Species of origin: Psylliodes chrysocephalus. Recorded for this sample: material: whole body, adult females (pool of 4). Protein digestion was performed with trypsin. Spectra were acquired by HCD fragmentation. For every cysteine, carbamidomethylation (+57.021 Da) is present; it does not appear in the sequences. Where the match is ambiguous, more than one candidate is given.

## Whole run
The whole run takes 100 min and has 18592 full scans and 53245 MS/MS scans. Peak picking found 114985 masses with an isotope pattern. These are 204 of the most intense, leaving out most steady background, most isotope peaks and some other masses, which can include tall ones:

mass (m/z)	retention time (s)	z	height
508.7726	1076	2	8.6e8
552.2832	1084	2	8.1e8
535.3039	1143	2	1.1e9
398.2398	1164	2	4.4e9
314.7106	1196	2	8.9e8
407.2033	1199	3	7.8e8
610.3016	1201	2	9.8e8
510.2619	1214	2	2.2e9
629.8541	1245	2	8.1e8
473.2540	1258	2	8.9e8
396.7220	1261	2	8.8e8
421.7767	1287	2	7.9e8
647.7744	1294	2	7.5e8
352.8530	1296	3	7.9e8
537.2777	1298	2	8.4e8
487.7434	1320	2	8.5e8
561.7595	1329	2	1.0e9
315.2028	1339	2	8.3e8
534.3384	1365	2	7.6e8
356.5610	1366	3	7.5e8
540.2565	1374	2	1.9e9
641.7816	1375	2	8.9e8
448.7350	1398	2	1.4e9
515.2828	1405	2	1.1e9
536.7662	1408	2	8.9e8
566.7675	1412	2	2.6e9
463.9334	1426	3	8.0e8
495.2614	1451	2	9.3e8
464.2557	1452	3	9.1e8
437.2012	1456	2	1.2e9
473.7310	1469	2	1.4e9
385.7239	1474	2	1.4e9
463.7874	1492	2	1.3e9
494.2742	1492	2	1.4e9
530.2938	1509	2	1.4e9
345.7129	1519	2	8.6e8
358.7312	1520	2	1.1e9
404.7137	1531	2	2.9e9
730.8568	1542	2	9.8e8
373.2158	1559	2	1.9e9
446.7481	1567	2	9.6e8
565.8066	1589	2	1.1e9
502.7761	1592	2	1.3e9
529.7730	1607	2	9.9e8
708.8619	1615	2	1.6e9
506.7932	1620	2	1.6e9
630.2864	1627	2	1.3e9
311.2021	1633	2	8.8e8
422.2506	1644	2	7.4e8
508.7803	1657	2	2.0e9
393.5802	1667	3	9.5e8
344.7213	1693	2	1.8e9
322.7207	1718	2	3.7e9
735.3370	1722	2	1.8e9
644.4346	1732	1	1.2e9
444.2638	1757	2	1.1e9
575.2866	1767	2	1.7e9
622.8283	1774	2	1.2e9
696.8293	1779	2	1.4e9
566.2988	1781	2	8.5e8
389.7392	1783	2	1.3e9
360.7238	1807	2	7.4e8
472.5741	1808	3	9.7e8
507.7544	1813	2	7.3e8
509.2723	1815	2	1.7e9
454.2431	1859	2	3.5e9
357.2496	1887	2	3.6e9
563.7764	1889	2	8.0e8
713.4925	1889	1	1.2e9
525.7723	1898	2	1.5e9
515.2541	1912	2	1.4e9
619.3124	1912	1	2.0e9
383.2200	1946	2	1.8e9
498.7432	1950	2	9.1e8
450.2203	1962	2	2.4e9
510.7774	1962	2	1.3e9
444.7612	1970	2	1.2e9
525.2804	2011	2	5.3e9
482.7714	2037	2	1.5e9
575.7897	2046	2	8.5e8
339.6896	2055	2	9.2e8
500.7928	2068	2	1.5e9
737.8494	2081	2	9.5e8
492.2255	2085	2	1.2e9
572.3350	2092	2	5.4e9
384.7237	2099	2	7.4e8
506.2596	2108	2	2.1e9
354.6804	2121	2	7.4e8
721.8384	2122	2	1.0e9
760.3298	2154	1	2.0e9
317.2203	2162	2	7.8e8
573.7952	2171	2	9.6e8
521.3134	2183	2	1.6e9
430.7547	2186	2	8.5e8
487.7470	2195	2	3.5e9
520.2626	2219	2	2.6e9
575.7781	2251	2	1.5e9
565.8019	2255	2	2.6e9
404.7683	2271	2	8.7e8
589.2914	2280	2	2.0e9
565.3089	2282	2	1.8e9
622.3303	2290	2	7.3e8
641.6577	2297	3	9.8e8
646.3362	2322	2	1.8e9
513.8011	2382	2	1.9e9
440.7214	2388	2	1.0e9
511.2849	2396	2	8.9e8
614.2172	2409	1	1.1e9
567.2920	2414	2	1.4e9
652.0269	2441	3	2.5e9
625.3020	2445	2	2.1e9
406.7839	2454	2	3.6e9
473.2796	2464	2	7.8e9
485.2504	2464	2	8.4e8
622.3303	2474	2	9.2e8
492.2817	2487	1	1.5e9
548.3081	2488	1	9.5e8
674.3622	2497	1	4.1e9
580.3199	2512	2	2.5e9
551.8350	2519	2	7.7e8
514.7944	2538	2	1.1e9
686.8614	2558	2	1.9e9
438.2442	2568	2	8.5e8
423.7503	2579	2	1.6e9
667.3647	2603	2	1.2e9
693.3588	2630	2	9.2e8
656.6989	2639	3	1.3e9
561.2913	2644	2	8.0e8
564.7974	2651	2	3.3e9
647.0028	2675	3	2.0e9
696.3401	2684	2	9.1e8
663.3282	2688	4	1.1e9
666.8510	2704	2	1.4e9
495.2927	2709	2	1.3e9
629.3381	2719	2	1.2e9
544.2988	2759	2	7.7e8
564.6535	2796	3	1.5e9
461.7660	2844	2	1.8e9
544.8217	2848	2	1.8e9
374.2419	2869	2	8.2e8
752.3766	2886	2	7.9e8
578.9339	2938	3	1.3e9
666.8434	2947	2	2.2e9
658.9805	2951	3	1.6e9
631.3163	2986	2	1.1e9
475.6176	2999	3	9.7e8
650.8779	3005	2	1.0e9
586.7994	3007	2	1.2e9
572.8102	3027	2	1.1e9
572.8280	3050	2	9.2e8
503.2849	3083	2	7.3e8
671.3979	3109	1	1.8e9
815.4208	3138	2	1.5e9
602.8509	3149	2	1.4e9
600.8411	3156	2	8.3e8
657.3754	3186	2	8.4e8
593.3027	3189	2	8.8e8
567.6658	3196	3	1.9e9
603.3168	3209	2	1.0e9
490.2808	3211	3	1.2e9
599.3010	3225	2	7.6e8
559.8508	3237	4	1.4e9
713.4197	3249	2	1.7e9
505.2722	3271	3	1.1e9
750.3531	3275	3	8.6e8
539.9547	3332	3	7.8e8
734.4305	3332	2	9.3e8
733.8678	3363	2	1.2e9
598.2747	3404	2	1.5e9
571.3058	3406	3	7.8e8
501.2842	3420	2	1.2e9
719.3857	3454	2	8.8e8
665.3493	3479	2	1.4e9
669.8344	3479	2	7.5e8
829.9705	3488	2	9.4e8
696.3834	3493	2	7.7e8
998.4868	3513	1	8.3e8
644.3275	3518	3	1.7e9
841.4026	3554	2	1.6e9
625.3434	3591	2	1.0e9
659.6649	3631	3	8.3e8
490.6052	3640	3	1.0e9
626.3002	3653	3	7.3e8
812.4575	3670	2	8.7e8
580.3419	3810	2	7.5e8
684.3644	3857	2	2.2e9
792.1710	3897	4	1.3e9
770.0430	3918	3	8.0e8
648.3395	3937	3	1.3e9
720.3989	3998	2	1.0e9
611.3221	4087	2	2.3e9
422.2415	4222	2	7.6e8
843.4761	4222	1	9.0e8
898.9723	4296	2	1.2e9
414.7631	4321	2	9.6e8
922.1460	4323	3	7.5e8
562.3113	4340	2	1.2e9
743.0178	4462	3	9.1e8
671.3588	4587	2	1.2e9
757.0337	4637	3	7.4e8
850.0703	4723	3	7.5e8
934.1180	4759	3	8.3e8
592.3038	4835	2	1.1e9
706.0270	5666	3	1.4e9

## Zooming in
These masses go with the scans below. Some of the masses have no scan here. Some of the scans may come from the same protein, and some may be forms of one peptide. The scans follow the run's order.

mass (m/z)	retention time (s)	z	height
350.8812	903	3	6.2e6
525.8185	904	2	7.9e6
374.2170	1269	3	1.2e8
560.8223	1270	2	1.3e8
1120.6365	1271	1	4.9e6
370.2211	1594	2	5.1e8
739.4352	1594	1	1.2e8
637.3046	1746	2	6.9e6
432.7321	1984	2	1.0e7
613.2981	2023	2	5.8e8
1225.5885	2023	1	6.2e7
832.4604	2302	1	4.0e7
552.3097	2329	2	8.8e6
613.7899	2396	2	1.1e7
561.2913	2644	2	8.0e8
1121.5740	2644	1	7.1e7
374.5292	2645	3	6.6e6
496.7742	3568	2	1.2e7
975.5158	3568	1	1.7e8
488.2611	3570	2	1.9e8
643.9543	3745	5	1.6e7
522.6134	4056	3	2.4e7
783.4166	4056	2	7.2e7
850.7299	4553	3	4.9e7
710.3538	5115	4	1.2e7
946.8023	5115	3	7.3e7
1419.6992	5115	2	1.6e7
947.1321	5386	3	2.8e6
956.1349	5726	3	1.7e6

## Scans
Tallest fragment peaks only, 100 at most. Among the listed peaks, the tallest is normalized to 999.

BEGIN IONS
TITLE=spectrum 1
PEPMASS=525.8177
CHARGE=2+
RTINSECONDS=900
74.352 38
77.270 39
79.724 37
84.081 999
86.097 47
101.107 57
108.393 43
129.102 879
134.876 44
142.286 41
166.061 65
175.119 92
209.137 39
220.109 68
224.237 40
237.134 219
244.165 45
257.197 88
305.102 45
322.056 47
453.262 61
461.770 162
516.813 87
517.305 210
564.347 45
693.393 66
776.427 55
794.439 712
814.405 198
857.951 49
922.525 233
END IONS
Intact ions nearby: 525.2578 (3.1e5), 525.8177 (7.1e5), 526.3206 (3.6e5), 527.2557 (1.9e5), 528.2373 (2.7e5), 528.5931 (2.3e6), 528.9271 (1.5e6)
Peptide candidates:
#1 KKTEIIYR (99%)
From: ADP/ATP translocase (PSYICH_LOCUS1589, A0A9P0G7R3)
Fragment ions: 175.12 is y_1 | 564.35 is y_4 | 693.39 is y_5 | 794.44 is y_6 | 922.53 is y_7 | 461.77 is y_7²⁺ | 257.20 is b_2 | 776.43 is y_6-H2O | 453.26 is y_7-NH3²⁺ | 101.11 is a_1 | 516.81 is parent-H2O²⁺ | 517.31 is parent-NH3²⁺ | 84.08 is immonium K-NH3 | 86.10 is immonium L/I

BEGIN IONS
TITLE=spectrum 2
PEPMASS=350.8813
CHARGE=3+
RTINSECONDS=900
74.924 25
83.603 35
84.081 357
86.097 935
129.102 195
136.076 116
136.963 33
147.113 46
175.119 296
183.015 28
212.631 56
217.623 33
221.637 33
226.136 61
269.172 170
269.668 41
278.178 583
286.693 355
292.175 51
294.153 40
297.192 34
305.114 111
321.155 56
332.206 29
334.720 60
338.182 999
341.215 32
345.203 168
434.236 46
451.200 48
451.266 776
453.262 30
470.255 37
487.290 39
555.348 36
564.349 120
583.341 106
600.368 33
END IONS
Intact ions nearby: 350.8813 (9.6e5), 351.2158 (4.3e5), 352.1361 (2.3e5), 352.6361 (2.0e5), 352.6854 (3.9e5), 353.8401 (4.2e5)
Peptide candidates:
#1 KKTEIIYR (99%)
From: ADP/ATP translocase (PSYICH_LOCUS1589, A0A9P0G7R3)
Fragment ions: 175.12 is y_1 | 338.18 is y_2 | 451.27 is y_3 | 226.14 is y_3²⁺ | 564.35 is y_4 | 129.10 is b_2²⁺ | 487.29 is b_4 | 600.37 is b_5 | 321.16 is y_2-NH3 | 434.24 is y_3-NH3 | 217.62 is y_3-NH3²⁺ | 453.26 is y_7-NH3²⁺ | 341.22 is b_3-NH3 | 470.26 is b_4-NH3 | 583.34 is b_5-NH3 | 292.18 is b_5-NH3²⁺ | 345.20 is parent-NH3³⁺ | 84.08 is immonium K-NH3 | 86.10 is immonium L/I | 136.08 is immonium Y

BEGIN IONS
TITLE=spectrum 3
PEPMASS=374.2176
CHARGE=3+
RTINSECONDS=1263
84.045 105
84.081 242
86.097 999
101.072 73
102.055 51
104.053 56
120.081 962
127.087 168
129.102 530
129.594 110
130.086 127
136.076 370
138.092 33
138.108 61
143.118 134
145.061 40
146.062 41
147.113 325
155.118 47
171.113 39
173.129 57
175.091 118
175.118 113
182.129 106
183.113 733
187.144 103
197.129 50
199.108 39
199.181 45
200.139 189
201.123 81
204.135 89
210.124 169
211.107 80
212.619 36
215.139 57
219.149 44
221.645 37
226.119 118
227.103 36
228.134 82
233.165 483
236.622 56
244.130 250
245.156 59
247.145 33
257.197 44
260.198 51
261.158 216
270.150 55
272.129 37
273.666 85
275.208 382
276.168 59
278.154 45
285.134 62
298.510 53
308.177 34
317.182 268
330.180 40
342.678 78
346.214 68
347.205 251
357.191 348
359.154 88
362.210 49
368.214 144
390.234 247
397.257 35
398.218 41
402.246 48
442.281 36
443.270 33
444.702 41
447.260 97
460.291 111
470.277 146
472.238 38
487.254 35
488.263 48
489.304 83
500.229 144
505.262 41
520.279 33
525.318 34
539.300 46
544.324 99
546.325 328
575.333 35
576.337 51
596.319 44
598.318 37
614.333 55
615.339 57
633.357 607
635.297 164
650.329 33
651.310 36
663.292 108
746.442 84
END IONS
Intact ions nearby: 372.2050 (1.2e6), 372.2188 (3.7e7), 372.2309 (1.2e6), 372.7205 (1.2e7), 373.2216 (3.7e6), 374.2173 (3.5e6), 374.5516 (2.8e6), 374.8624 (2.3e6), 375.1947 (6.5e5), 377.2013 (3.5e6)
Peptide candidates:
#1 QVFLSGVDKK (99%)
From: ADP/ATP translocase (PSYICH_LOCUS1589, A0A9P0G7R3)
Fragment ions: 147.11 is y_1 | 275.21 is y_2 | 138.11 is y_2²⁺ | 390.23 is y_3 | 489.30 is y_4 | 245.16 is y_4²⁺ | 546.33 is y_5 | 273.67 is y_5²⁺ | 633.36 is y_6 | 317.18 is y_6²⁺ | 746.44 is y_7 | 447.26 is y_8²⁺ | 298.51 is y_8³⁺ | 228.13 is b_2 | 129.10 is y_1-H2O | 130.09 is y_1-NH3 | 257.20 is y_2-H2O | 129.59 is y_2-NH3²⁺ | 308.18 is y_6-H2O²⁺ | 210.12 is b_2-H2O | 211.11 is b_2-NH3 | 357.19 is b_3-H2O | 470.28 is b_4-H2O | 614.33 is b_6-H2O | 101.07 is a_1 | 200.14 is a_2 | 347.21 is a_3 | 368.21 is parent-H2O³⁺ | 145.06 is SG internal | 173.13 is LS-CO internal | 183.11 is LS-H2O internal | 201.12 is LS internal | 219.15 is VF-CO internal | 233.17 is FL-CO internal | 244.13 is DK internal | 247.15 is VF internal | 261.16 is FL internal | 359.15 is SGVD internal | 84.05 is immonium Q-NH3 | 84.08 is immonium K-NH3 | 86.10 is immonium L/I | 120.08 is immonium F

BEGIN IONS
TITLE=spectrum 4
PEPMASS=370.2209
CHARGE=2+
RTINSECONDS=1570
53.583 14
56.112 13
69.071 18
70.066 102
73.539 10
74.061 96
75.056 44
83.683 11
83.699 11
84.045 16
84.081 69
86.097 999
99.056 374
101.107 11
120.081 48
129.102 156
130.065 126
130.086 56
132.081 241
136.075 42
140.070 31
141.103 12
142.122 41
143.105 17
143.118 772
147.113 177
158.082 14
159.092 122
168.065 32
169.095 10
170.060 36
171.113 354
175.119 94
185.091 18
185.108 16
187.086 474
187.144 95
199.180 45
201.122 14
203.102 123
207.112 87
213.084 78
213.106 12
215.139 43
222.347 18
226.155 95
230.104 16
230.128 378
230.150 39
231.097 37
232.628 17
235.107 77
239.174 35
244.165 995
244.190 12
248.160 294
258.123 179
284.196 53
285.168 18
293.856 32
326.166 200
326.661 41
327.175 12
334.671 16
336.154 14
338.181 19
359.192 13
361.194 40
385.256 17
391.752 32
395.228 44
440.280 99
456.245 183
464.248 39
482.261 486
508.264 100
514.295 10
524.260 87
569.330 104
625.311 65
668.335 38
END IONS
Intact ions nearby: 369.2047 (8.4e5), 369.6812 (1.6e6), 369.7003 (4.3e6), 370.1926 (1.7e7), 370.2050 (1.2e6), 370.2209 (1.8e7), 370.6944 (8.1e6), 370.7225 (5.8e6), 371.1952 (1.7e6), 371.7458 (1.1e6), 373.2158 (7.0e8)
Peptide candidates:
#1 GILPDPK (95%)
From: ADP/ATP translocase (PSYICH_LOCUS1589, A0A9P0G7R3)
Fragment ions: 147.11 is y_1 | 244.17 is y_2 | 359.19 is y_3 | 456.25 is y_4 | 569.33 is y_5 | 285.17 is y_5²⁺ | 171.11 is b_2 | 284.20 is b_3 | 129.10 is y_1-H2O | 130.09 is y_1-NH3 | 226.16 is y_2-H2O | 143.12 is a_2 | 70.07 is immonium P | 84.08 is immonium K-NH3 | 86.10 is immonium L/I | 101.11 is immonium K

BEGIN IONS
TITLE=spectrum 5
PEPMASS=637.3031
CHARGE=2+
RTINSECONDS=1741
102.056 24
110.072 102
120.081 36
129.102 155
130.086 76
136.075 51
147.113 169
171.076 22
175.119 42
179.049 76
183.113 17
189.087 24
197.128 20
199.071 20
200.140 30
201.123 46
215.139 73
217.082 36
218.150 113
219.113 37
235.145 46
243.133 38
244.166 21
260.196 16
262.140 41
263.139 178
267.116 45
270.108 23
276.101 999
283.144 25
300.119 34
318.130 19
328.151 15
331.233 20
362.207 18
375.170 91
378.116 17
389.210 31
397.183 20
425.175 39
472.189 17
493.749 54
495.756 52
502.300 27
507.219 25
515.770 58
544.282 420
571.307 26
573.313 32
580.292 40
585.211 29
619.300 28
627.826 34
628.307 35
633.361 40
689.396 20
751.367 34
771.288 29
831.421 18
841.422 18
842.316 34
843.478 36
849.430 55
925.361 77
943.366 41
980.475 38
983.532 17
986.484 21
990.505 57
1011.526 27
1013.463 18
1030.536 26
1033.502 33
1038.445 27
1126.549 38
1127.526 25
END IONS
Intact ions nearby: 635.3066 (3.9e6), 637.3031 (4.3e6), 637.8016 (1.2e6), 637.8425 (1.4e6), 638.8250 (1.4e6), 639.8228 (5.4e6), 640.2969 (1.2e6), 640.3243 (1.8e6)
Peptide candidates:
#1 S[+27.9949]TAHCWATIAK (40%)
#2 [+27.9949]-STAHCWATIAK (35%)
#3 ST[+27.9949]AHCWATIAK (15%)
From: ADP/ATP translocase (PSYICH_LOCUS1589, A0A9P0G7R3)
Fragment ions, taking the likeliest candidate: 147.11 is y_1 | 218.15 is y_2 | 331.23 is y_3 | 689.40 is y_6 | 849.43 is y_7 | 986.48 is y_8 | 493.75 is y_8²⁺ | 217.08 is b_2 | 425.18 is b_4 | 585.21 is b_5 | 771.29 is b_6 | 842.32 is b_7 | 943.37 is b_8 | 472.19 is b_8²⁺ | 129.10 is y_1-H2O | 130.09 is y_1-NH3 | 200.14 is y_2-H2O | 201.12 is y_2-NH3 | 831.42 is y_7-H2O | 199.07 is b_2-H2O | 270.11 is b_3-H2O | 925.36 is b_8-H2O | 1038.45 is b_9-H2O | 189.09 is a_2 | 397.18 is a_4 | 628.31 is parent-H2O²⁺ | 110.07 is immonium H

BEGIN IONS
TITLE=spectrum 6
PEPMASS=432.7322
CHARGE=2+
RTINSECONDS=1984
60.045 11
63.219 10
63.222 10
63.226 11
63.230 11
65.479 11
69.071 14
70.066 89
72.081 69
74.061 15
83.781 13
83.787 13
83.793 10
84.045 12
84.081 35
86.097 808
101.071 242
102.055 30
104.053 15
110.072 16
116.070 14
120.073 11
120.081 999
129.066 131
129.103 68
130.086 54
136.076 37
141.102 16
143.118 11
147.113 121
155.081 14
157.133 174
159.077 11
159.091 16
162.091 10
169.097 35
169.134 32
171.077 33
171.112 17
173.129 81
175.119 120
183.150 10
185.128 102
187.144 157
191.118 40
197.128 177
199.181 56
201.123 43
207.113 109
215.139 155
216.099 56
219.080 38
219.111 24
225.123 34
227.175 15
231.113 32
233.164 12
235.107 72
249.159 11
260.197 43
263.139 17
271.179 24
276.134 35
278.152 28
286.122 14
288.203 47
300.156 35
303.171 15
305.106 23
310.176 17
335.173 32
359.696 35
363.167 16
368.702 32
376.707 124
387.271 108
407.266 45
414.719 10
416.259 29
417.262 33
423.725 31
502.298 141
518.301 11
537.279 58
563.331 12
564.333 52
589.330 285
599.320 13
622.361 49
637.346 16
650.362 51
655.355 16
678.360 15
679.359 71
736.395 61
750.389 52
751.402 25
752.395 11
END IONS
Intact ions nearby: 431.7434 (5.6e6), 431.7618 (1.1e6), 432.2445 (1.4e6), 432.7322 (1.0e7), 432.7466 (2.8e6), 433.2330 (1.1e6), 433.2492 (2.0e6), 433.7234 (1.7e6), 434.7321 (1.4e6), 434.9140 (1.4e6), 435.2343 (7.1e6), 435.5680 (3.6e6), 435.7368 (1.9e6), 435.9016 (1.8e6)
Peptide candidates:
#1 GAFSN[+0.9840]VLR (99%)
From: ADP/ATP translocase (PSYICH_LOCUS1589, A0A9P0G7R3)
Fragment ions: 175.12 is y_1 | 288.20 is y_2 | 387.27 is y_3 | 502.30 is y_4 | 589.33 is y_5 | 736.40 is y_6 | 368.70 is y_6²⁺ | 129.07 is b_2 | 276.13 is b_3 | 363.17 is b_4 | 271.18 is y_2-NH3 | 359.70 is y_6-H2O²⁺ | 101.07 is a_2 | 335.17 is a_4 | 423.73 is parent-H2O²⁺ | 191.12 is AF-CO internal | 207.11 is FS-CO internal | 219.11 is AF internal | 235.11 is FS internal | 60.05 is immonium S | 72.08 is immonium V | 86.10 is immonium L/I | 120.08 is immonium F

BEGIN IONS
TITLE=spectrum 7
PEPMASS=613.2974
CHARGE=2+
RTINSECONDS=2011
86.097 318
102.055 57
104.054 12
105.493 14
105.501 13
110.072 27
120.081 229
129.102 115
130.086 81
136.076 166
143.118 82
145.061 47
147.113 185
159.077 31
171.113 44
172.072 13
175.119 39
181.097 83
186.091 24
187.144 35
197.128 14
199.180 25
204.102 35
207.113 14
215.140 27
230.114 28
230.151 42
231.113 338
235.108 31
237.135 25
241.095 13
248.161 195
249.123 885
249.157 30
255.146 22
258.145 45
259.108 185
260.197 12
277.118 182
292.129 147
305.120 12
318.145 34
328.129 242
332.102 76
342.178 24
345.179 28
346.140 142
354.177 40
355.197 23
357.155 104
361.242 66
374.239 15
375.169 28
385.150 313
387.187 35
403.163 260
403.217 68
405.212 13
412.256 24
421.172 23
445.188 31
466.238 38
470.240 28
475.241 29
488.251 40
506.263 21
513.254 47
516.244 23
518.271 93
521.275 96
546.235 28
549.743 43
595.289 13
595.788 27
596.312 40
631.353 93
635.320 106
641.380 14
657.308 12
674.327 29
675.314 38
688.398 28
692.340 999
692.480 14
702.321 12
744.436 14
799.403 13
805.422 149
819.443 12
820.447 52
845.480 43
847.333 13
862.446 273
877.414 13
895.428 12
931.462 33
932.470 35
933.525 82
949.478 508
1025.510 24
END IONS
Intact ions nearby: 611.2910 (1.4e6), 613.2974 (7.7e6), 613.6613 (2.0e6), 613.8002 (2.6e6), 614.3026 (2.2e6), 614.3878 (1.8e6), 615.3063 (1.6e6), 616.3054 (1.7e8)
Peptide candidates:
#1 EFSGLGNCLTK (99%)
From: ADP/ATP translocase (PSYICH_LOCUS1589, A0A9P0G7R3)
Fragment ions: 147.11 is y_1 | 248.16 is y_2 | 361.24 is y_3 | 521.28 is y_4 | 635.32 is y_5 | 692.34 is y_6 | 805.42 is y_7 | 403.22 is y_7²⁺ | 862.45 is y_8 | 949.48 is y_9 | 475.24 is y_9²⁺ | 277.12 is b_2 | 421.17 is b_4 | 129.10 is y_1-H2O | 130.09 is y_1-NH3 | 230.15 is y_2-H2O | 674.33 is y_6-H2O | 675.31 is y_6-NH3 | 931.46 is y_9-H2O | 466.24 is y_9-H2O²⁺ | 259.11 is b_2-H2O | 346.14 is b_3-H2O | 403.16 is b_4-H2O | 516.24 is b_5-H2O | 847.33 is b_8-H2O | 102.06 is a_1 | 249.12 is a_2 | 143.12 is GL-CO internal | 145.06 is SG internal | 171.11 is GL internal | 172.07 is GN internal | 187.14 is LT-CO internal | 197.13 is LT-H2O internal | 207.11 is FS-CO internal | 215.14 is LT internal | 235.11 is FS internal | 258.15 is SGL internal | 292.13 is FSG internal | 332.10 is GNC internal | 342.18 is GLGN internal | 375.17 is CLT internal | 405.21 is FSGL internal | 445.19 is LGNC internal | 86.10 is immonium L/I | 120.08 is immonium F | 932.47 is y_9-H2O isotope

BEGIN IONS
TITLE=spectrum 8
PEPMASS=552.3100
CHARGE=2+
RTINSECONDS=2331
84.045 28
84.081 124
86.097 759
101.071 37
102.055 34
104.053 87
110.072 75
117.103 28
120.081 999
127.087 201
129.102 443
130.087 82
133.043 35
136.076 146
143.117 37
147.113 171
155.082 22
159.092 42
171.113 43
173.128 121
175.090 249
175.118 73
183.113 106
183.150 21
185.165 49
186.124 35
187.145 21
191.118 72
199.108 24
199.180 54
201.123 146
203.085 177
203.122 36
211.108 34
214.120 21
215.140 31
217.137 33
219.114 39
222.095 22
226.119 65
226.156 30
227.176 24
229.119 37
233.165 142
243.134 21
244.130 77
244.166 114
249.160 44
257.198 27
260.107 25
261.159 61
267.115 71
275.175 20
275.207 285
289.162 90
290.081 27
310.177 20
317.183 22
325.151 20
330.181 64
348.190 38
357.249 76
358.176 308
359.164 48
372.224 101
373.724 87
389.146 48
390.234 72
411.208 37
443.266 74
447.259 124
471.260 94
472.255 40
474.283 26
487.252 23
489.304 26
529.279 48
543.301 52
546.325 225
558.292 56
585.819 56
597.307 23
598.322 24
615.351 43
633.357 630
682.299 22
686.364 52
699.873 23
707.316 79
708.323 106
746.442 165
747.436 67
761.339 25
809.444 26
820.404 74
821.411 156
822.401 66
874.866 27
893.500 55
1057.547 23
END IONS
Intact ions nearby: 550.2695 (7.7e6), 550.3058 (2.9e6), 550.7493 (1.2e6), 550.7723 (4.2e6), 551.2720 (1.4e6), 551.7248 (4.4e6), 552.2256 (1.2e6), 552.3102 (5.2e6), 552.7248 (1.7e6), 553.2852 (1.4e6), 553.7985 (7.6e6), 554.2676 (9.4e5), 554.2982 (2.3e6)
Compared with scan 3, the neutral mass is about 17.03 Da lighter. Recurring here: that scan's y_2, y_3, y_4, y_5, y_6, y_6²⁺, y_7 and y_8²⁺. Moved by the same mass: that scan's b_2 to 211.11.
Peptide candidates:
#1 [-17.0265]-QVFLSGVDKK (99%)
From: ADP/ATP translocase (PSYICH_LOCUS1589, A0A9P0G7R3)
Fragment ions: 147.11 is y_1 | 275.21 is y_2 | 390.23 is y_3 | 489.30 is y_4 | 546.33 is y_5 | 633.36 is y_6 | 317.18 is y_6²⁺ | 746.44 is y_7 | 373.72 is y_7²⁺ | 447.26 is y_8²⁺ | 211.11 is b_2 | 358.18 is b_3 | 471.26 is b_4 | 558.29 is b_5 | 129.10 is y_1-H2O | 130.09 is y_1-NH3 | 257.20 is y_2-H2O | 372.22 is y_3-H2O | 615.35 is y_6-H2O | 597.31 is b_6-H2O | 84.05 is a_1 | 183.11 is a_2 | 330.18 is a_3 | 443.27 is a_4 | 543.30 is parent-H2O²⁺ | 173.13 is LS-CO internal | 201.12 is LS internal | 233.17 is FL-CO internal | 244.13 is DK internal | 261.16 is FL internal | 348.19 is FLS internal | 84.08 is immonium K-NH3 | 86.10 is immonium L/I | 101.07 is immonium Q | 120.08 is immonium F

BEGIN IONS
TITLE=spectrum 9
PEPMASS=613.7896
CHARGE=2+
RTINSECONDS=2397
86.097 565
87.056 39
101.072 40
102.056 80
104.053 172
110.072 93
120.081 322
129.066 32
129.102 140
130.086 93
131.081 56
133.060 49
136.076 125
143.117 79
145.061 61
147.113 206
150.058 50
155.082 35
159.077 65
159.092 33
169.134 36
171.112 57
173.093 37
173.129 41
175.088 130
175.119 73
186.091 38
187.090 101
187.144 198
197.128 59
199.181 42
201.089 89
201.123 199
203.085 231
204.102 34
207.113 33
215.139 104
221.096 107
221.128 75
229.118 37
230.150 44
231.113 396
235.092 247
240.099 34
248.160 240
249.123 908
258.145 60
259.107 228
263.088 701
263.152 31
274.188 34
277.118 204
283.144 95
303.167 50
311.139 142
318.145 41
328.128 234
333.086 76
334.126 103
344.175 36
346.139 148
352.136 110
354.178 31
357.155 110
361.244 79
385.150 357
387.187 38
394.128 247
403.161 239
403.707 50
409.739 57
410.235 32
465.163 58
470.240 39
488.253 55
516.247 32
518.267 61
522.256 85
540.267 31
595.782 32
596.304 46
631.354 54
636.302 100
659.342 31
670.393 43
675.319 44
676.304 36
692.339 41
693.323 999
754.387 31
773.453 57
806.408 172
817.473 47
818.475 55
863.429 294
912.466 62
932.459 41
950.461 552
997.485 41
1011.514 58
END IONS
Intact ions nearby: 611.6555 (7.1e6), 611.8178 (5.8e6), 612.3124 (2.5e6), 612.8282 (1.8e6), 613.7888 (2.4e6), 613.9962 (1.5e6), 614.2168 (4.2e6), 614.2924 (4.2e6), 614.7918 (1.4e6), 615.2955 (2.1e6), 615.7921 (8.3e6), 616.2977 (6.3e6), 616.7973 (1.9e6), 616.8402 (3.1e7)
Compared with scan 7, this peptide measures about 0.98 Da heavier. Recurring here: scan 7's b_2, y_1, y_2 and y_3. Shifted by that mass, divided by the ion's charge: that scan's y_5 to 636.30, y_6 to 693.32, y_7 to 806.41, y_7²⁺ to 403.71, y_8 to 863.43.
Peptide candidates:
#1 EFSGLGN[+0.9840]CLTK (98%)
From: ADP/ATP translocase (PSYICH_LOCUS1589, A0A9P0G7R3)
Fragment ions: 147.11 is y_1 | 248.16 is y_2 | 361.24 is y_3 | 636.30 is y_5 | 693.32 is y_6 | 806.41 is y_7 | 403.71 is y_7²⁺ | 863.43 is y_8 | 950.46 is y_9 | 277.12 is b_2 | 129.10 is y_1-H2O | 130.09 is y_1-NH3 | 230.15 is y_2-H2O | 675.32 is y_6-H2O | 932.46 is y_9-H2O | 540.27 is y_10-H2O²⁺ | 259.11 is b_2-H2O | 346.14 is b_3-H2O | 403.16 is b_4-H2O | 516.25 is b_5-H2O | 102.06 is a_1 | 249.12 is a_2 | 143.12 is GL-CO internal | 145.06 is SG internal | 171.11 is GL internal | 187.14 is LT-CO internal | 197.13 is LT-H2O internal | 215.14 is LT internal | 258.15 is SGL internal | 333.09 is GN[+0.9840]C internal | 86.10 is immonium L/I | 120.08 is immonium F

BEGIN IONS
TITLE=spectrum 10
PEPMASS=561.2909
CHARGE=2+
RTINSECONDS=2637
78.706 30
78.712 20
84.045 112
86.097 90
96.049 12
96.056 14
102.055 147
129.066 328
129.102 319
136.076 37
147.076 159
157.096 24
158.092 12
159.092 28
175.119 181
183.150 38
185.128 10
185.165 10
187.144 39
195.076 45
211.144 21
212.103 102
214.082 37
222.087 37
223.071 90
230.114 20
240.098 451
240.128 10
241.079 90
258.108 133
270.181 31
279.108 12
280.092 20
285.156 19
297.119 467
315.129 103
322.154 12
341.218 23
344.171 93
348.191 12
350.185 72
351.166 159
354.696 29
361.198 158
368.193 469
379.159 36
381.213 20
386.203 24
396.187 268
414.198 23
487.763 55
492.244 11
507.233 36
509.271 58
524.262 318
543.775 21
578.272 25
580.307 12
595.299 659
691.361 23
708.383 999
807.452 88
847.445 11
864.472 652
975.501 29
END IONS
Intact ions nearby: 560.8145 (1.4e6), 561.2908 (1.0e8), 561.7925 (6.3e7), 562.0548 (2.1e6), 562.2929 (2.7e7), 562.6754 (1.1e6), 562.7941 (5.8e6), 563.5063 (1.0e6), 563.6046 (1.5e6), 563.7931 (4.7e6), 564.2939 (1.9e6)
Peptide candidates:
#1 EQGVLAYWR (99%)
From: ADP/ATP translocase (PSYICH_LOCUS1589, A0A9P0G7R3)
Fragment ions: 175.12 is y_1 | 361.20 is y_2 | 524.26 is y_3 | 595.30 is y_4 | 708.38 is y_5 | 354.70 is y_5²⁺ | 807.45 is y_6 | 864.47 is y_7 | 258.11 is b_2 | 315.13 is b_3 | 414.20 is b_4 | 158.09 is y_1-NH3 | 344.17 is y_2-NH3 | 507.23 is y_3-NH3 | 578.27 is y_4-NH3 | 691.36 is y_5-NH3 | 847.45 is y_7-NH3 | 975.50 is y_8-NH3 | 240.10 is b_2-H2O | 241.08 is b_2-NH3 | 297.12 is b_3-H2O | 396.19 is b_4-H2O | 509.27 is b_5-H2O | 580.31 is b_6-H2O | 102.06 is a_1 | 230.11 is a_2 | 386.20 is a_4 | 129.10 is GV-CO internal | 157.10 is GV internal | 185.13 is LA internal | 270.18 is GVL internal | 285.16 is QGV internal | 341.22 is GVLA internal | 348.19 is LAY internal | 84.05 is immonium E-H2O | 86.10 is immonium L/I | 136.08 is immonium Y | 159.09 is immonium W

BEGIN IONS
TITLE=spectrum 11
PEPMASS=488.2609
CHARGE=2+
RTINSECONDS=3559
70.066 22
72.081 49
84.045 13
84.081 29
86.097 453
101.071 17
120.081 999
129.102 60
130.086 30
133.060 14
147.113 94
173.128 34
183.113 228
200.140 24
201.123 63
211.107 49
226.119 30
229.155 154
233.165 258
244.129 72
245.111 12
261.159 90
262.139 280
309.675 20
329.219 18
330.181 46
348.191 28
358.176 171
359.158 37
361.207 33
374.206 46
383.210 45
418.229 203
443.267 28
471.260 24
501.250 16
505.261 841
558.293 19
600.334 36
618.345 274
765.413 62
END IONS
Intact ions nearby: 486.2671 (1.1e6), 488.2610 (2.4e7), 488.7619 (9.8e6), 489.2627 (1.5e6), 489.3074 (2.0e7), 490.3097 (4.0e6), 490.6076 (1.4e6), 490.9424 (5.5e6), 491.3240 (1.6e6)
Relative to scan 8, the neutral mass is about 128.10 Da lighter. Shared peaks include that scan's b_2, b_3, b_4, b_5 and y_1. Shifted by that mass: scan 8's y_3 to 262.14 (y_2 here), y_4 to 361.21 (y_3 here), y_5 to 418.23 (y_4 here), y_6 to 505.26 (y_5 here), y_7 to 618.35 (y_6 here).
Peptide candidates:
#1 [-17.0265]-QVFLSGVDK (99%)
From: ADP/ATP translocase (PSYICH_LOCUS1589, A0A9P0G7R3)
Fragment ions: 147.11 is y_1 | 262.14 is y_2 | 361.21 is y_3 | 418.23 is y_4 | 505.26 is y_5 | 618.35 is y_6 | 309.68 is y_6²⁺ | 765.41 is y_7 | 383.21 is y_7²⁺ | 211.11 is b_2 | 358.18 is b_3 | 471.26 is b_4 | 558.29 is b_5 | 129.10 is y_1-H2O | 130.09 is y_1-NH3 | 244.13 is y_2-H2O | 245.11 is y_2-NH3 | 600.33 is y_6-H2O | 374.21 is y_7-H2O²⁺ | 84.05 is a_1 | 183.11 is a_2 | 330.18 is a_3 | 443.27 is a_4 | 173.13 is LS-CO internal | 201.12 is LS internal | 233.17 is FL-CO internal | 261.16 is FL internal | 348.19 is FLS internal | 359.16 is SGVD internal | 72.08 is immonium V | 84.08 is immonium K-NH3 | 86.10 is immonium L/I | 101.07 is immonium Q | 120.08 is immonium F

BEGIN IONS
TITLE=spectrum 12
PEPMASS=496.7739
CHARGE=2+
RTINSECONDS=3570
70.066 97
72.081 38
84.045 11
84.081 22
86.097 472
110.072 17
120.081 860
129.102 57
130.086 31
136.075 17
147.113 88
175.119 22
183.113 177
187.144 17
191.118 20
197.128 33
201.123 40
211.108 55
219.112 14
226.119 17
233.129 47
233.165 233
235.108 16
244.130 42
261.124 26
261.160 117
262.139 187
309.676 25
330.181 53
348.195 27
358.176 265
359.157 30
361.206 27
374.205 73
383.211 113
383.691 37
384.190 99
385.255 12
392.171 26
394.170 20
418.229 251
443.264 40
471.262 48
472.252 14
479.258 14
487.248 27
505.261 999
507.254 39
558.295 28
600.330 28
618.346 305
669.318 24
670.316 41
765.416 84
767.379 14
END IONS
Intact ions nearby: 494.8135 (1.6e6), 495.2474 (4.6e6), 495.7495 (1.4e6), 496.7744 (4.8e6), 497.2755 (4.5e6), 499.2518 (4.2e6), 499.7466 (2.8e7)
Compared with scan 11, the neutral mass is about 17.03 Da heavier. The peaks in common include that scan's y_2, y_3, y_4, y_5, y_6, y_6²⁺, y_7 and y_7²⁺.
Peptide candidates:
#1 QVFLSGVDK (99%)
From: ADP/ATP translocase (PSYICH_LOCUS1589, A0A9P0G7R3)
Fragment ions: 147.11 is y_1 | 262.14 is y_2 | 361.21 is y_3 | 418.23 is y_4 | 505.26 is y_5 | 618.35 is y_6 | 309.68 is y_6²⁺ | 765.42 is y_7 | 383.21 is y_7²⁺ | 129.10 is y_1-H2O | 130.09 is y_1-NH3 | 244.13 is y_2-H2O | 487.25 is y_5-H2O | 600.33 is y_6-H2O | 374.21 is y_7-H2O²⁺ | 211.11 is b_2-NH3 | 358.18 is b_3-NH3 | 471.26 is b_4-NH3 | 558.30 is b_5-NH3 | 183.11 is LS-H2O internal | 201.12 is LS internal | 233.17 is FL-CO internal | 261.16 is FL internal | 359.16 is SGVD internal | 72.08 is immonium V | 84.05 is immonium Q-NH3 | 84.08 is immonium K-NH3 | 86.10 is immonium L/I | 120.08 is immonium F

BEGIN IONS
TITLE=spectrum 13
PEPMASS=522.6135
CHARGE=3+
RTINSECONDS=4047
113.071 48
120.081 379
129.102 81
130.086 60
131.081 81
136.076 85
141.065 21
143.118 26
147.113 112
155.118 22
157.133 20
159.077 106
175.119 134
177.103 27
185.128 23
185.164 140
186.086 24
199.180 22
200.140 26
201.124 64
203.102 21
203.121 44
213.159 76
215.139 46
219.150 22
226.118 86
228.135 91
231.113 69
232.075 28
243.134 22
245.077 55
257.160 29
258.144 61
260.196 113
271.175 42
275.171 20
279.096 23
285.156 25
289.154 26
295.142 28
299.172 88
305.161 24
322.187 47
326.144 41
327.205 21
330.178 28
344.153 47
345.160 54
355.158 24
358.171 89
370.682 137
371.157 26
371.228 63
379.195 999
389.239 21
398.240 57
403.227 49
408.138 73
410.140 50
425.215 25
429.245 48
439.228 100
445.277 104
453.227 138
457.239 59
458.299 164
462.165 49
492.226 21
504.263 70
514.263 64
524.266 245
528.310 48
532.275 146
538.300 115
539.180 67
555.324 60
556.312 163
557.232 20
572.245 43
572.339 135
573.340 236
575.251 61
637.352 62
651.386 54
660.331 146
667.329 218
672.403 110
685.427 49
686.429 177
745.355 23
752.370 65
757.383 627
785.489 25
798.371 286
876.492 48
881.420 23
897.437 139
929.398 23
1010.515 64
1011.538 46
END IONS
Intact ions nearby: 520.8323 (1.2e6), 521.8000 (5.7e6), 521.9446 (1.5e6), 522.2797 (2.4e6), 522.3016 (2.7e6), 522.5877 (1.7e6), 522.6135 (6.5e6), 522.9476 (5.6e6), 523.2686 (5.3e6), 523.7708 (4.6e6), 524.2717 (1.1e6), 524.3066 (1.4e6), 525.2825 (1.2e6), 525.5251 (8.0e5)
Peptide candidates:
#1 GTGGAIVLVMYDEIK (99%)
From: ADP/ATP translocase (PSYICH_LOCUS1589, A0A9P0G7R3)
Fragment ions: 147.11 is y_1 | 260.20 is y_2 | 389.24 is y_3 | 504.26 is y_4 | 667.33 is y_5 | 798.37 is y_6 | 897.44 is y_7 | 1010.52 is y_8 | 159.08 is b_2 | 344.15 is b_5 | 457.24 is b_6 | 556.31 is b_7 | 129.10 is y_1-H2O | 130.09 is y_1-NH3 | 371.23 is y_3-H2O | 141.07 is b_2-H2O | 326.14 is b_5-H2O | 439.23 is b_6-H2O | 538.30 is b_7-H2O | 651.39 is b_8-H2O | 131.08 is a_2 | 429.25 is a_6 | 528.31 is a_7 | 186.09 is GGA internal | 299.17 is GGAI internal | 408.14 is YDE internal | 410.14 is MYD internal | 539.18 is MYDE internal | 136.08 is immonium Y

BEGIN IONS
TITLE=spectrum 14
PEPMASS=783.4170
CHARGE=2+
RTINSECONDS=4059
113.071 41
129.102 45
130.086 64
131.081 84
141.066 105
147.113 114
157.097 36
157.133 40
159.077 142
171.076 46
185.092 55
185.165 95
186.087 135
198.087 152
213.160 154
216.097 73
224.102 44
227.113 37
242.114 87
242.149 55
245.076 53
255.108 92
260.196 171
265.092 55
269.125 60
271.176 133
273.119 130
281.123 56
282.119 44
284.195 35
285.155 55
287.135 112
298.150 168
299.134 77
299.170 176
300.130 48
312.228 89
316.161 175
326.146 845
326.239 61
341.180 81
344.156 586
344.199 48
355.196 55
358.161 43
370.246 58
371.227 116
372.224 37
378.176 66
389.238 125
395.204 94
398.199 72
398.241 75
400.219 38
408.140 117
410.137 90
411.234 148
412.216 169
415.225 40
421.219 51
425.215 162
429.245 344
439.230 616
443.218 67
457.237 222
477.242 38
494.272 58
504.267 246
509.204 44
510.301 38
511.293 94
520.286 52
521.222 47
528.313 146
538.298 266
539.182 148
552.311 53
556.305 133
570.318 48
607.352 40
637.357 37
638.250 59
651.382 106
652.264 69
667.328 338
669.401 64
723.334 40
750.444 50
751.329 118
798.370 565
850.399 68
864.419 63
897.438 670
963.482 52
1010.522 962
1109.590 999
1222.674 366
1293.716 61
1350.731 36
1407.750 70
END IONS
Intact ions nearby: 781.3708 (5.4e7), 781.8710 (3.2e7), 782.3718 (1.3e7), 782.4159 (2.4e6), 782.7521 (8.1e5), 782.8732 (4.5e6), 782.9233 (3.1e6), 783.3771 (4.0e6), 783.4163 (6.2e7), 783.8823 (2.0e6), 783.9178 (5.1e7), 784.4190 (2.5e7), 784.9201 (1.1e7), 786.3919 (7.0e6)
Same neutral mass as scan 13, in a different charge state and at about the same time. Recurring here: scan 13's y_1, y_2, y_3, y_4, y_5, y_6, y_7 and y_8.
Peptide candidates:
#1 GTGGAIVLVMYDEIK (99%)
From: ADP/ATP translocase (PSYICH_LOCUS1589, A0A9P0G7R3)
Fragment ions: 147.11 is y_1 | 260.20 is y_2 | 389.24 is y_3 | 504.27 is y_4 | 667.33 is y_5 | 798.37 is y_6 | 897.44 is y_7 | 1010.52 is y_8 | 1109.59 is y_9 | 1222.67 is y_10 | 1293.72 is y_11 | 1350.73 is y_12 | 1407.75 is y_13 | 159.08 is b_2 | 216.10 is b_3 | 273.12 is b_4 | 344.16 is b_5 | 457.24 is b_6 | 556.31 is b_7 | 129.10 is y_1-H2O | 130.09 is y_1-NH3 | 371.23 is y_3-H2O | 141.07 is b_2-H2O | 198.09 is b_3-H2O | 255.11 is b_4-H2O | 326.15 is b_5-H2O | 439.23 is b_6-H2O | 538.30 is b_7-H2O | 651.38 is b_8-H2O | 750.44 is b_9-H2O | 131.08 is a_2 | 316.16 is a_5 | 429.25 is a_6 | 528.31 is a_7 | 185.17 is IV-CO internal | 186.09 is GGA internal | 213.16 is IV internal | 242.15 is GAI internal | 245.08 is DE internal | 284.20 is AIV internal | 287.14 is TGGA internal | 299.17 is GGAI internal | 312.23 is VLV internal | 344.20 is LVM internal | 358.16 is DEI internal | 408.14 is YDE internal | 410.14 is MYD internal | 509.20 is VMYD internal | 521.22 is YDEI internal | 539.18 is MYDE internal

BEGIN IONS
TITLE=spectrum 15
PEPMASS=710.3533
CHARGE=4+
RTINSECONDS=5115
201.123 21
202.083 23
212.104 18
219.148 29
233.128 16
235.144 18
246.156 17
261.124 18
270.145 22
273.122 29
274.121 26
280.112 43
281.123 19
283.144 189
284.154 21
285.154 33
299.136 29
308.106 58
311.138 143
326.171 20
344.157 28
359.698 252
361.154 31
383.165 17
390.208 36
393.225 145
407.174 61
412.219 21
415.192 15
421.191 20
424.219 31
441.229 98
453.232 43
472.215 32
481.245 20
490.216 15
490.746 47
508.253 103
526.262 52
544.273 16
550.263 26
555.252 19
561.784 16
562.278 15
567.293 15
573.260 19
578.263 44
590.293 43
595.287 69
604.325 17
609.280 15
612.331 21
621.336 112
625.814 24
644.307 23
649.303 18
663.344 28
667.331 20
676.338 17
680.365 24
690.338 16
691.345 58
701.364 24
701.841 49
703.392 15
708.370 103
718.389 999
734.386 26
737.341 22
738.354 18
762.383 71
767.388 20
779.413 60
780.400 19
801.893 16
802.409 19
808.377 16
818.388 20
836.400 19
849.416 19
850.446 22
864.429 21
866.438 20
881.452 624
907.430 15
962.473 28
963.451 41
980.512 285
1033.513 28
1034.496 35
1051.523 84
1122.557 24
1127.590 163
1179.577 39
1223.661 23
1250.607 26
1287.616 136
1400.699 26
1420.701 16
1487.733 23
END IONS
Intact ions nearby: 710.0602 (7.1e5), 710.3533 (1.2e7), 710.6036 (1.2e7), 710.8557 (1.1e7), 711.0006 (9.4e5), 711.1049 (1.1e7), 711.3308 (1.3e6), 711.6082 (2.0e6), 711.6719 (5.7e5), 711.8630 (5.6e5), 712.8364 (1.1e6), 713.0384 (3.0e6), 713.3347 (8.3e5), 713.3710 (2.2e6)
Peptide candidates:
#1 YFLGNLASGGAAGATSLCFVYPLDFAR (99%)
From: ADP/ATP translocase (PSYICH_LOCUS1589, A0A9P0G7R3)
Fragment ions: 246.16 is y_2 | 393.23 is y_3 | 508.25 is y_4 | 621.34 is y_5 | 718.39 is y_6 | 359.70 is y_6²⁺ | 881.45 is y_7 | 441.23 is y_7²⁺ | 980.51 is y_8 | 1127.59 is y_9 | 1287.62 is y_10 | 644.31 is y_10²⁺ | 1400.70 is y_11 | 1487.73 is y_12 | 311.14 is b_2 | 424.22 is b_3 | 481.25 is b_4 | 595.29 is b_5 | 708.37 is b_6 | 779.41 is b_7 | 866.44 is b_8 | 1051.52 is b_11 | 1122.56 is b_12 | 1179.58 is b_13 | 1250.61 is b_14 | 701.36 is y_6-NH3 | 864.43 is y_7-NH3 | 578.26 is b_5-NH3 | 691.35 is b_6-NH3 | 762.38 is b_7-NH3 | 849.42 is b_8-NH3 | 962.47 is b_10-H2O | 963.45 is b_10-NH3 | 1033.51 is b_11-H2O | 1034.50 is b_11-NH3 | 1420.70 is b_16-H2O | 283.14 is a_2 | 567.29 is a_5 | 201.12 is SL internal | 202.08 is SGG internal | 233.13 is YP-CO internal | 261.12 is YP internal | 273.12 is ASGG internal | 274.12 is LC internal | 280.11 is CF-CO internal | 285.15 is LGN internal | 308.11 is CF internal | 326.17 is PLD internal | 361.15 is SLC internal | 407.17 is CFV internal | 421.19 is LCF internal | 544.27 is PLDFA internal

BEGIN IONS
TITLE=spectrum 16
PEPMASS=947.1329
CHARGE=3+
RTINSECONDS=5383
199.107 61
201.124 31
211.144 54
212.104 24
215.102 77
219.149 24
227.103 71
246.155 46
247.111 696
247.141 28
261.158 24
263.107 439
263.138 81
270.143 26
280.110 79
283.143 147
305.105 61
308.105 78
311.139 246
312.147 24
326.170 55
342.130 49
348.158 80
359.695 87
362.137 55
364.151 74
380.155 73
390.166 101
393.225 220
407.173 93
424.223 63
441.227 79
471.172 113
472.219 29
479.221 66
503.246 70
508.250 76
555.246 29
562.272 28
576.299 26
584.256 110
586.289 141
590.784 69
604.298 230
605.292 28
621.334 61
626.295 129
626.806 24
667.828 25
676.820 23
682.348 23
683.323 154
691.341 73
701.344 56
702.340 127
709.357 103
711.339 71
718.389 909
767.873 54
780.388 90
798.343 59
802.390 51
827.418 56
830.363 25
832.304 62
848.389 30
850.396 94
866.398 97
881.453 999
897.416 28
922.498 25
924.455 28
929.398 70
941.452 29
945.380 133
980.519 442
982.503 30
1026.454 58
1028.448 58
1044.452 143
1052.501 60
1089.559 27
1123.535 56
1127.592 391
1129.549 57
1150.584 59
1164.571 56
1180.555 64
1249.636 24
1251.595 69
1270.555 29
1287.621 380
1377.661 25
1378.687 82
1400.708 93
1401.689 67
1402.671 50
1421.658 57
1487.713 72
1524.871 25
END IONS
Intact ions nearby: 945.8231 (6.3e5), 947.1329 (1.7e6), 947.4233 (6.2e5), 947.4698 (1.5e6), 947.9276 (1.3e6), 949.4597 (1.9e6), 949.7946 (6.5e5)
Compared with scan 15, the neutral mass is about 0.99 Da heavier. Shared peaks include that scan's y_6²⁺, y_7, y_7²⁺, y_8, y_9, y_10, y_11 and y_12. Shifted by that mass: that scan's b_6 to 709.36, b_7 to 780.39, b_11 to 1052.50, b_12 to 1123.54, b_13 to 1180.56.
Peptide candidates:
#1 YFLGN[+0.9840]LASGGAAGATSLCFVYPLDFAR (95%)
From: ADP/ATP translocase (PSYICH_LOCUS1589, A0A9P0G7R3)
Fragment ions: 246.16 is y_2 | 393.23 is y_3 | 508.25 is y_4 | 621.33 is y_5 | 718.39 is y_6 | 359.70 is y_6²⁺ | 881.45 is y_7 | 441.23 is y_7²⁺ | 980.52 is y_8 | 1127.59 is y_9 | 1287.62 is y_10 | 1400.71 is y_11 | 1487.71 is y_12 | 311.14 is b_2 | 424.22 is b_3 | 709.36 is b_6 | 780.39 is b_7 | 924.46 is b_9 | 1052.50 is b_11 | 1123.54 is b_12 | 1180.56 is b_13 | 1251.60 is b_14 | 604.30 is y_5-NH3 | 691.34 is b_6-H2O | 850.40 is b_8-NH3 | 1421.66 is b_16-H2O | 283.14 is a_2 | 941.45 is parent-NH3³⁺ | 201.12 is SL internal | 211.14 is PL internal | 261.16 is FL internal | 263.14 is VY internal | 280.11 is CF-CO internal | 308.11 is CF internal | 326.17 is PLD internal | 407.17 is CFV internal

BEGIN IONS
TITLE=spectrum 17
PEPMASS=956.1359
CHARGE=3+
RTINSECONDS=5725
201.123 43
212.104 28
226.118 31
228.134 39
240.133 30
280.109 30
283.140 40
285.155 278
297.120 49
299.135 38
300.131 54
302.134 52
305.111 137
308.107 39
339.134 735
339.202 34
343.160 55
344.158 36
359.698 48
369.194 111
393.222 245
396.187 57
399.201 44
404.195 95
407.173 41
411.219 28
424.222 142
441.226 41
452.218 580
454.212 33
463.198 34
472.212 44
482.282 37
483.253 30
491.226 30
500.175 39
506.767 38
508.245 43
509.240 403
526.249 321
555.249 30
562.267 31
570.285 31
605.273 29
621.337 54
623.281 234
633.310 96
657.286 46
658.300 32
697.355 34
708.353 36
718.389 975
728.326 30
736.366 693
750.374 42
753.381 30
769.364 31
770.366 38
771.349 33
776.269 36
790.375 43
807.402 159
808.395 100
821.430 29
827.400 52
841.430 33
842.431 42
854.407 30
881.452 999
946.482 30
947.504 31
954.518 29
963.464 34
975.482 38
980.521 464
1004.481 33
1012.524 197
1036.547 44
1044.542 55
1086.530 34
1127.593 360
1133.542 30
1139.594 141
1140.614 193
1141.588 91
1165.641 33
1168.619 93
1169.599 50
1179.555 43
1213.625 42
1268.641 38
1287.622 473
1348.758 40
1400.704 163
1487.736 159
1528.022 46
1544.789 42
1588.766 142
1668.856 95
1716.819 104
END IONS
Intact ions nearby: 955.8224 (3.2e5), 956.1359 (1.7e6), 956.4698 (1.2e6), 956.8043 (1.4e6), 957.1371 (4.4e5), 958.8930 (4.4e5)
Against scan 15, the neutral mass is about 28.00 Da heavier. Shared peaks include scan 15's y_6²⁺, y_7, y_7²⁺, y_8, y_9, y_10, y_11 and y_12. Moved by the same mass: scan 15's b_2 to 339.13, b_3 to 452.22, b_4 to 509.24, b_5 to 623.28, b_6 to 736.37.
Peptide candidates:
#1 [+27.9949]-YFLGNLASGGAAGATSLCFVYPLDFAR (90%)
From: ADP/ATP translocase (PSYICH_LOCUS1589, A0A9P0G7R3)
Fragment ions: 393.22 is y_3 | 621.34 is y_5 | 718.39 is y_6 | 359.70 is y_6²⁺ | 881.45 is y_7 | 441.23 is y_7²⁺ | 980.52 is y_8 | 1127.59 is y_9 | 1287.62 is y_10 | 1400.70 is y_11 | 1487.74 is y_12 | 339.13 is b_2 | 452.22 is b_3 | 509.24 is b_4 | 623.28 is b_5 | 736.37 is b_6 | 807.40 is b_7 | 491.23 is b_4-H2O | 605.27 is b_5-H2O | 790.38 is b_7-NH3 | 424.22 is a_3 | 201.12 is SL internal | 228.13 is NL internal | 280.11 is CF-CO internal | 285.16 is LGN internal | 308.11 is CF internal | 407.17 is CFV internal

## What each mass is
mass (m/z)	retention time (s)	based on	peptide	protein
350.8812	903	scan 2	KKTEIIYR	ADP/ATP translocase (A0A9P0G7R3)
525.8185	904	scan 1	KKTEIIYR	ADP/ATP translocase (A0A9P0G7R3)
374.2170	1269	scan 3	QVFLSGVDKK	ADP/ATP translocase (A0A9P0G7R3)
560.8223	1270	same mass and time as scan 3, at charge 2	QVFLSGVDKK	ADP/ATP translocase (A0A9P0G7R3)
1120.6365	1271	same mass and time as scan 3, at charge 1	QVFLSGVDKK	ADP/ATP translocase (A0A9P0G7R3)
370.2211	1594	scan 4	GILPDPK	ADP/ATP translocase (A0A9P0G7R3)
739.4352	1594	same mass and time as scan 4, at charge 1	GILPDPK	ADP/ATP translocase (A0A9P0G7R3)
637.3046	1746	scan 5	S[+27.9949]TAHCWATIAK (site uncertain)	ADP/ATP translocase (A0A9P0G7R3)
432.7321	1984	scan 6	GAFSN[+0.9840]VLR	ADP/ATP translocase (A0A9P0G7R3)
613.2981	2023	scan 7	EFSGLGNCLTK	ADP/ATP translocase (A0A9P0G7R3)
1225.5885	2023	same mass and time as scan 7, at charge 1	EFSGLGNCLTK	ADP/ATP translocase (A0A9P0G7R3)
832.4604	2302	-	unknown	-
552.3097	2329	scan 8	[-17.0265]-QVFLSGVDKK	ADP/ATP translocase (A0A9P0G7R3)
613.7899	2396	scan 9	EFSGLGN[+0.9840]CLTK	ADP/ATP translocase (A0A9P0G7R3)
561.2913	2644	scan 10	EQGVLAYWR	ADP/ATP translocase (A0A9P0G7R3)
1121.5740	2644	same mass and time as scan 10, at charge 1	EQGVLAYWR	ADP/ATP translocase (A0A9P0G7R3)
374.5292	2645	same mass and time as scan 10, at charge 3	EQGVLAYWR	ADP/ATP translocase (A0A9P0G7R3)
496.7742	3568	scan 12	QVFLSGVDK	ADP/ATP translocase (A0A9P0G7R3)
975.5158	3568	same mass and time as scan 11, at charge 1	[-17.0265]-QVFLSGVDK	ADP/ATP translocase (A0A9P0G7R3)
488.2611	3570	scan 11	[-17.0265]-QVFLSGVDK	ADP/ATP translocase (A0A9P0G7R3)
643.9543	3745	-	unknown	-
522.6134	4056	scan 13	GTGGAIVLVMYDEIK	ADP/ATP translocase (A0A9P0G7R3)
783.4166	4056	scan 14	GTGGAIVLVMYDEIK	ADP/ATP translocase (A0A9P0G7R3)
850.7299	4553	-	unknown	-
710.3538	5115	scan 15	YFLGNLASGGAAGATSLCFVYPLDFAR	ADP/ATP translocase (A0A9P0G7R3)
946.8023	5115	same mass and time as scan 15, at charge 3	YFLGNLASGGAAGATSLCFVYPLDFAR	ADP/ATP translocase (A0A9P0G7R3)
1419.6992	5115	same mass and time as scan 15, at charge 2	YFLGNLASGGAAGATSLCFVYPLDFAR	ADP/ATP translocase (A0A9P0G7R3)
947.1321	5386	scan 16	YFLGN[+0.9840]LASGGAAGATSLCFVYPLDFAR	ADP/ATP translocase (A0A9P0G7R3)
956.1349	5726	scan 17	[+27.9949]-YFLGNLASGGAAGATSLCFVYPLDFAR	ADP/ATP translocase (A0A9P0G7R3)

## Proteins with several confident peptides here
- Scans 1, 2, 3, 4, 5, 6, 7, 8, 9, 10, 11, 12, 13, 14, 15, 16 and 17: 10 peptides of ADP/ATP translocase (PSYICH_LOCUS1589, A0A9P0G7R3). These scans cover residues 65-73, 98-107, 113-139, 154-164, 201-207, 246-264 and 274-296 of its 300 residues.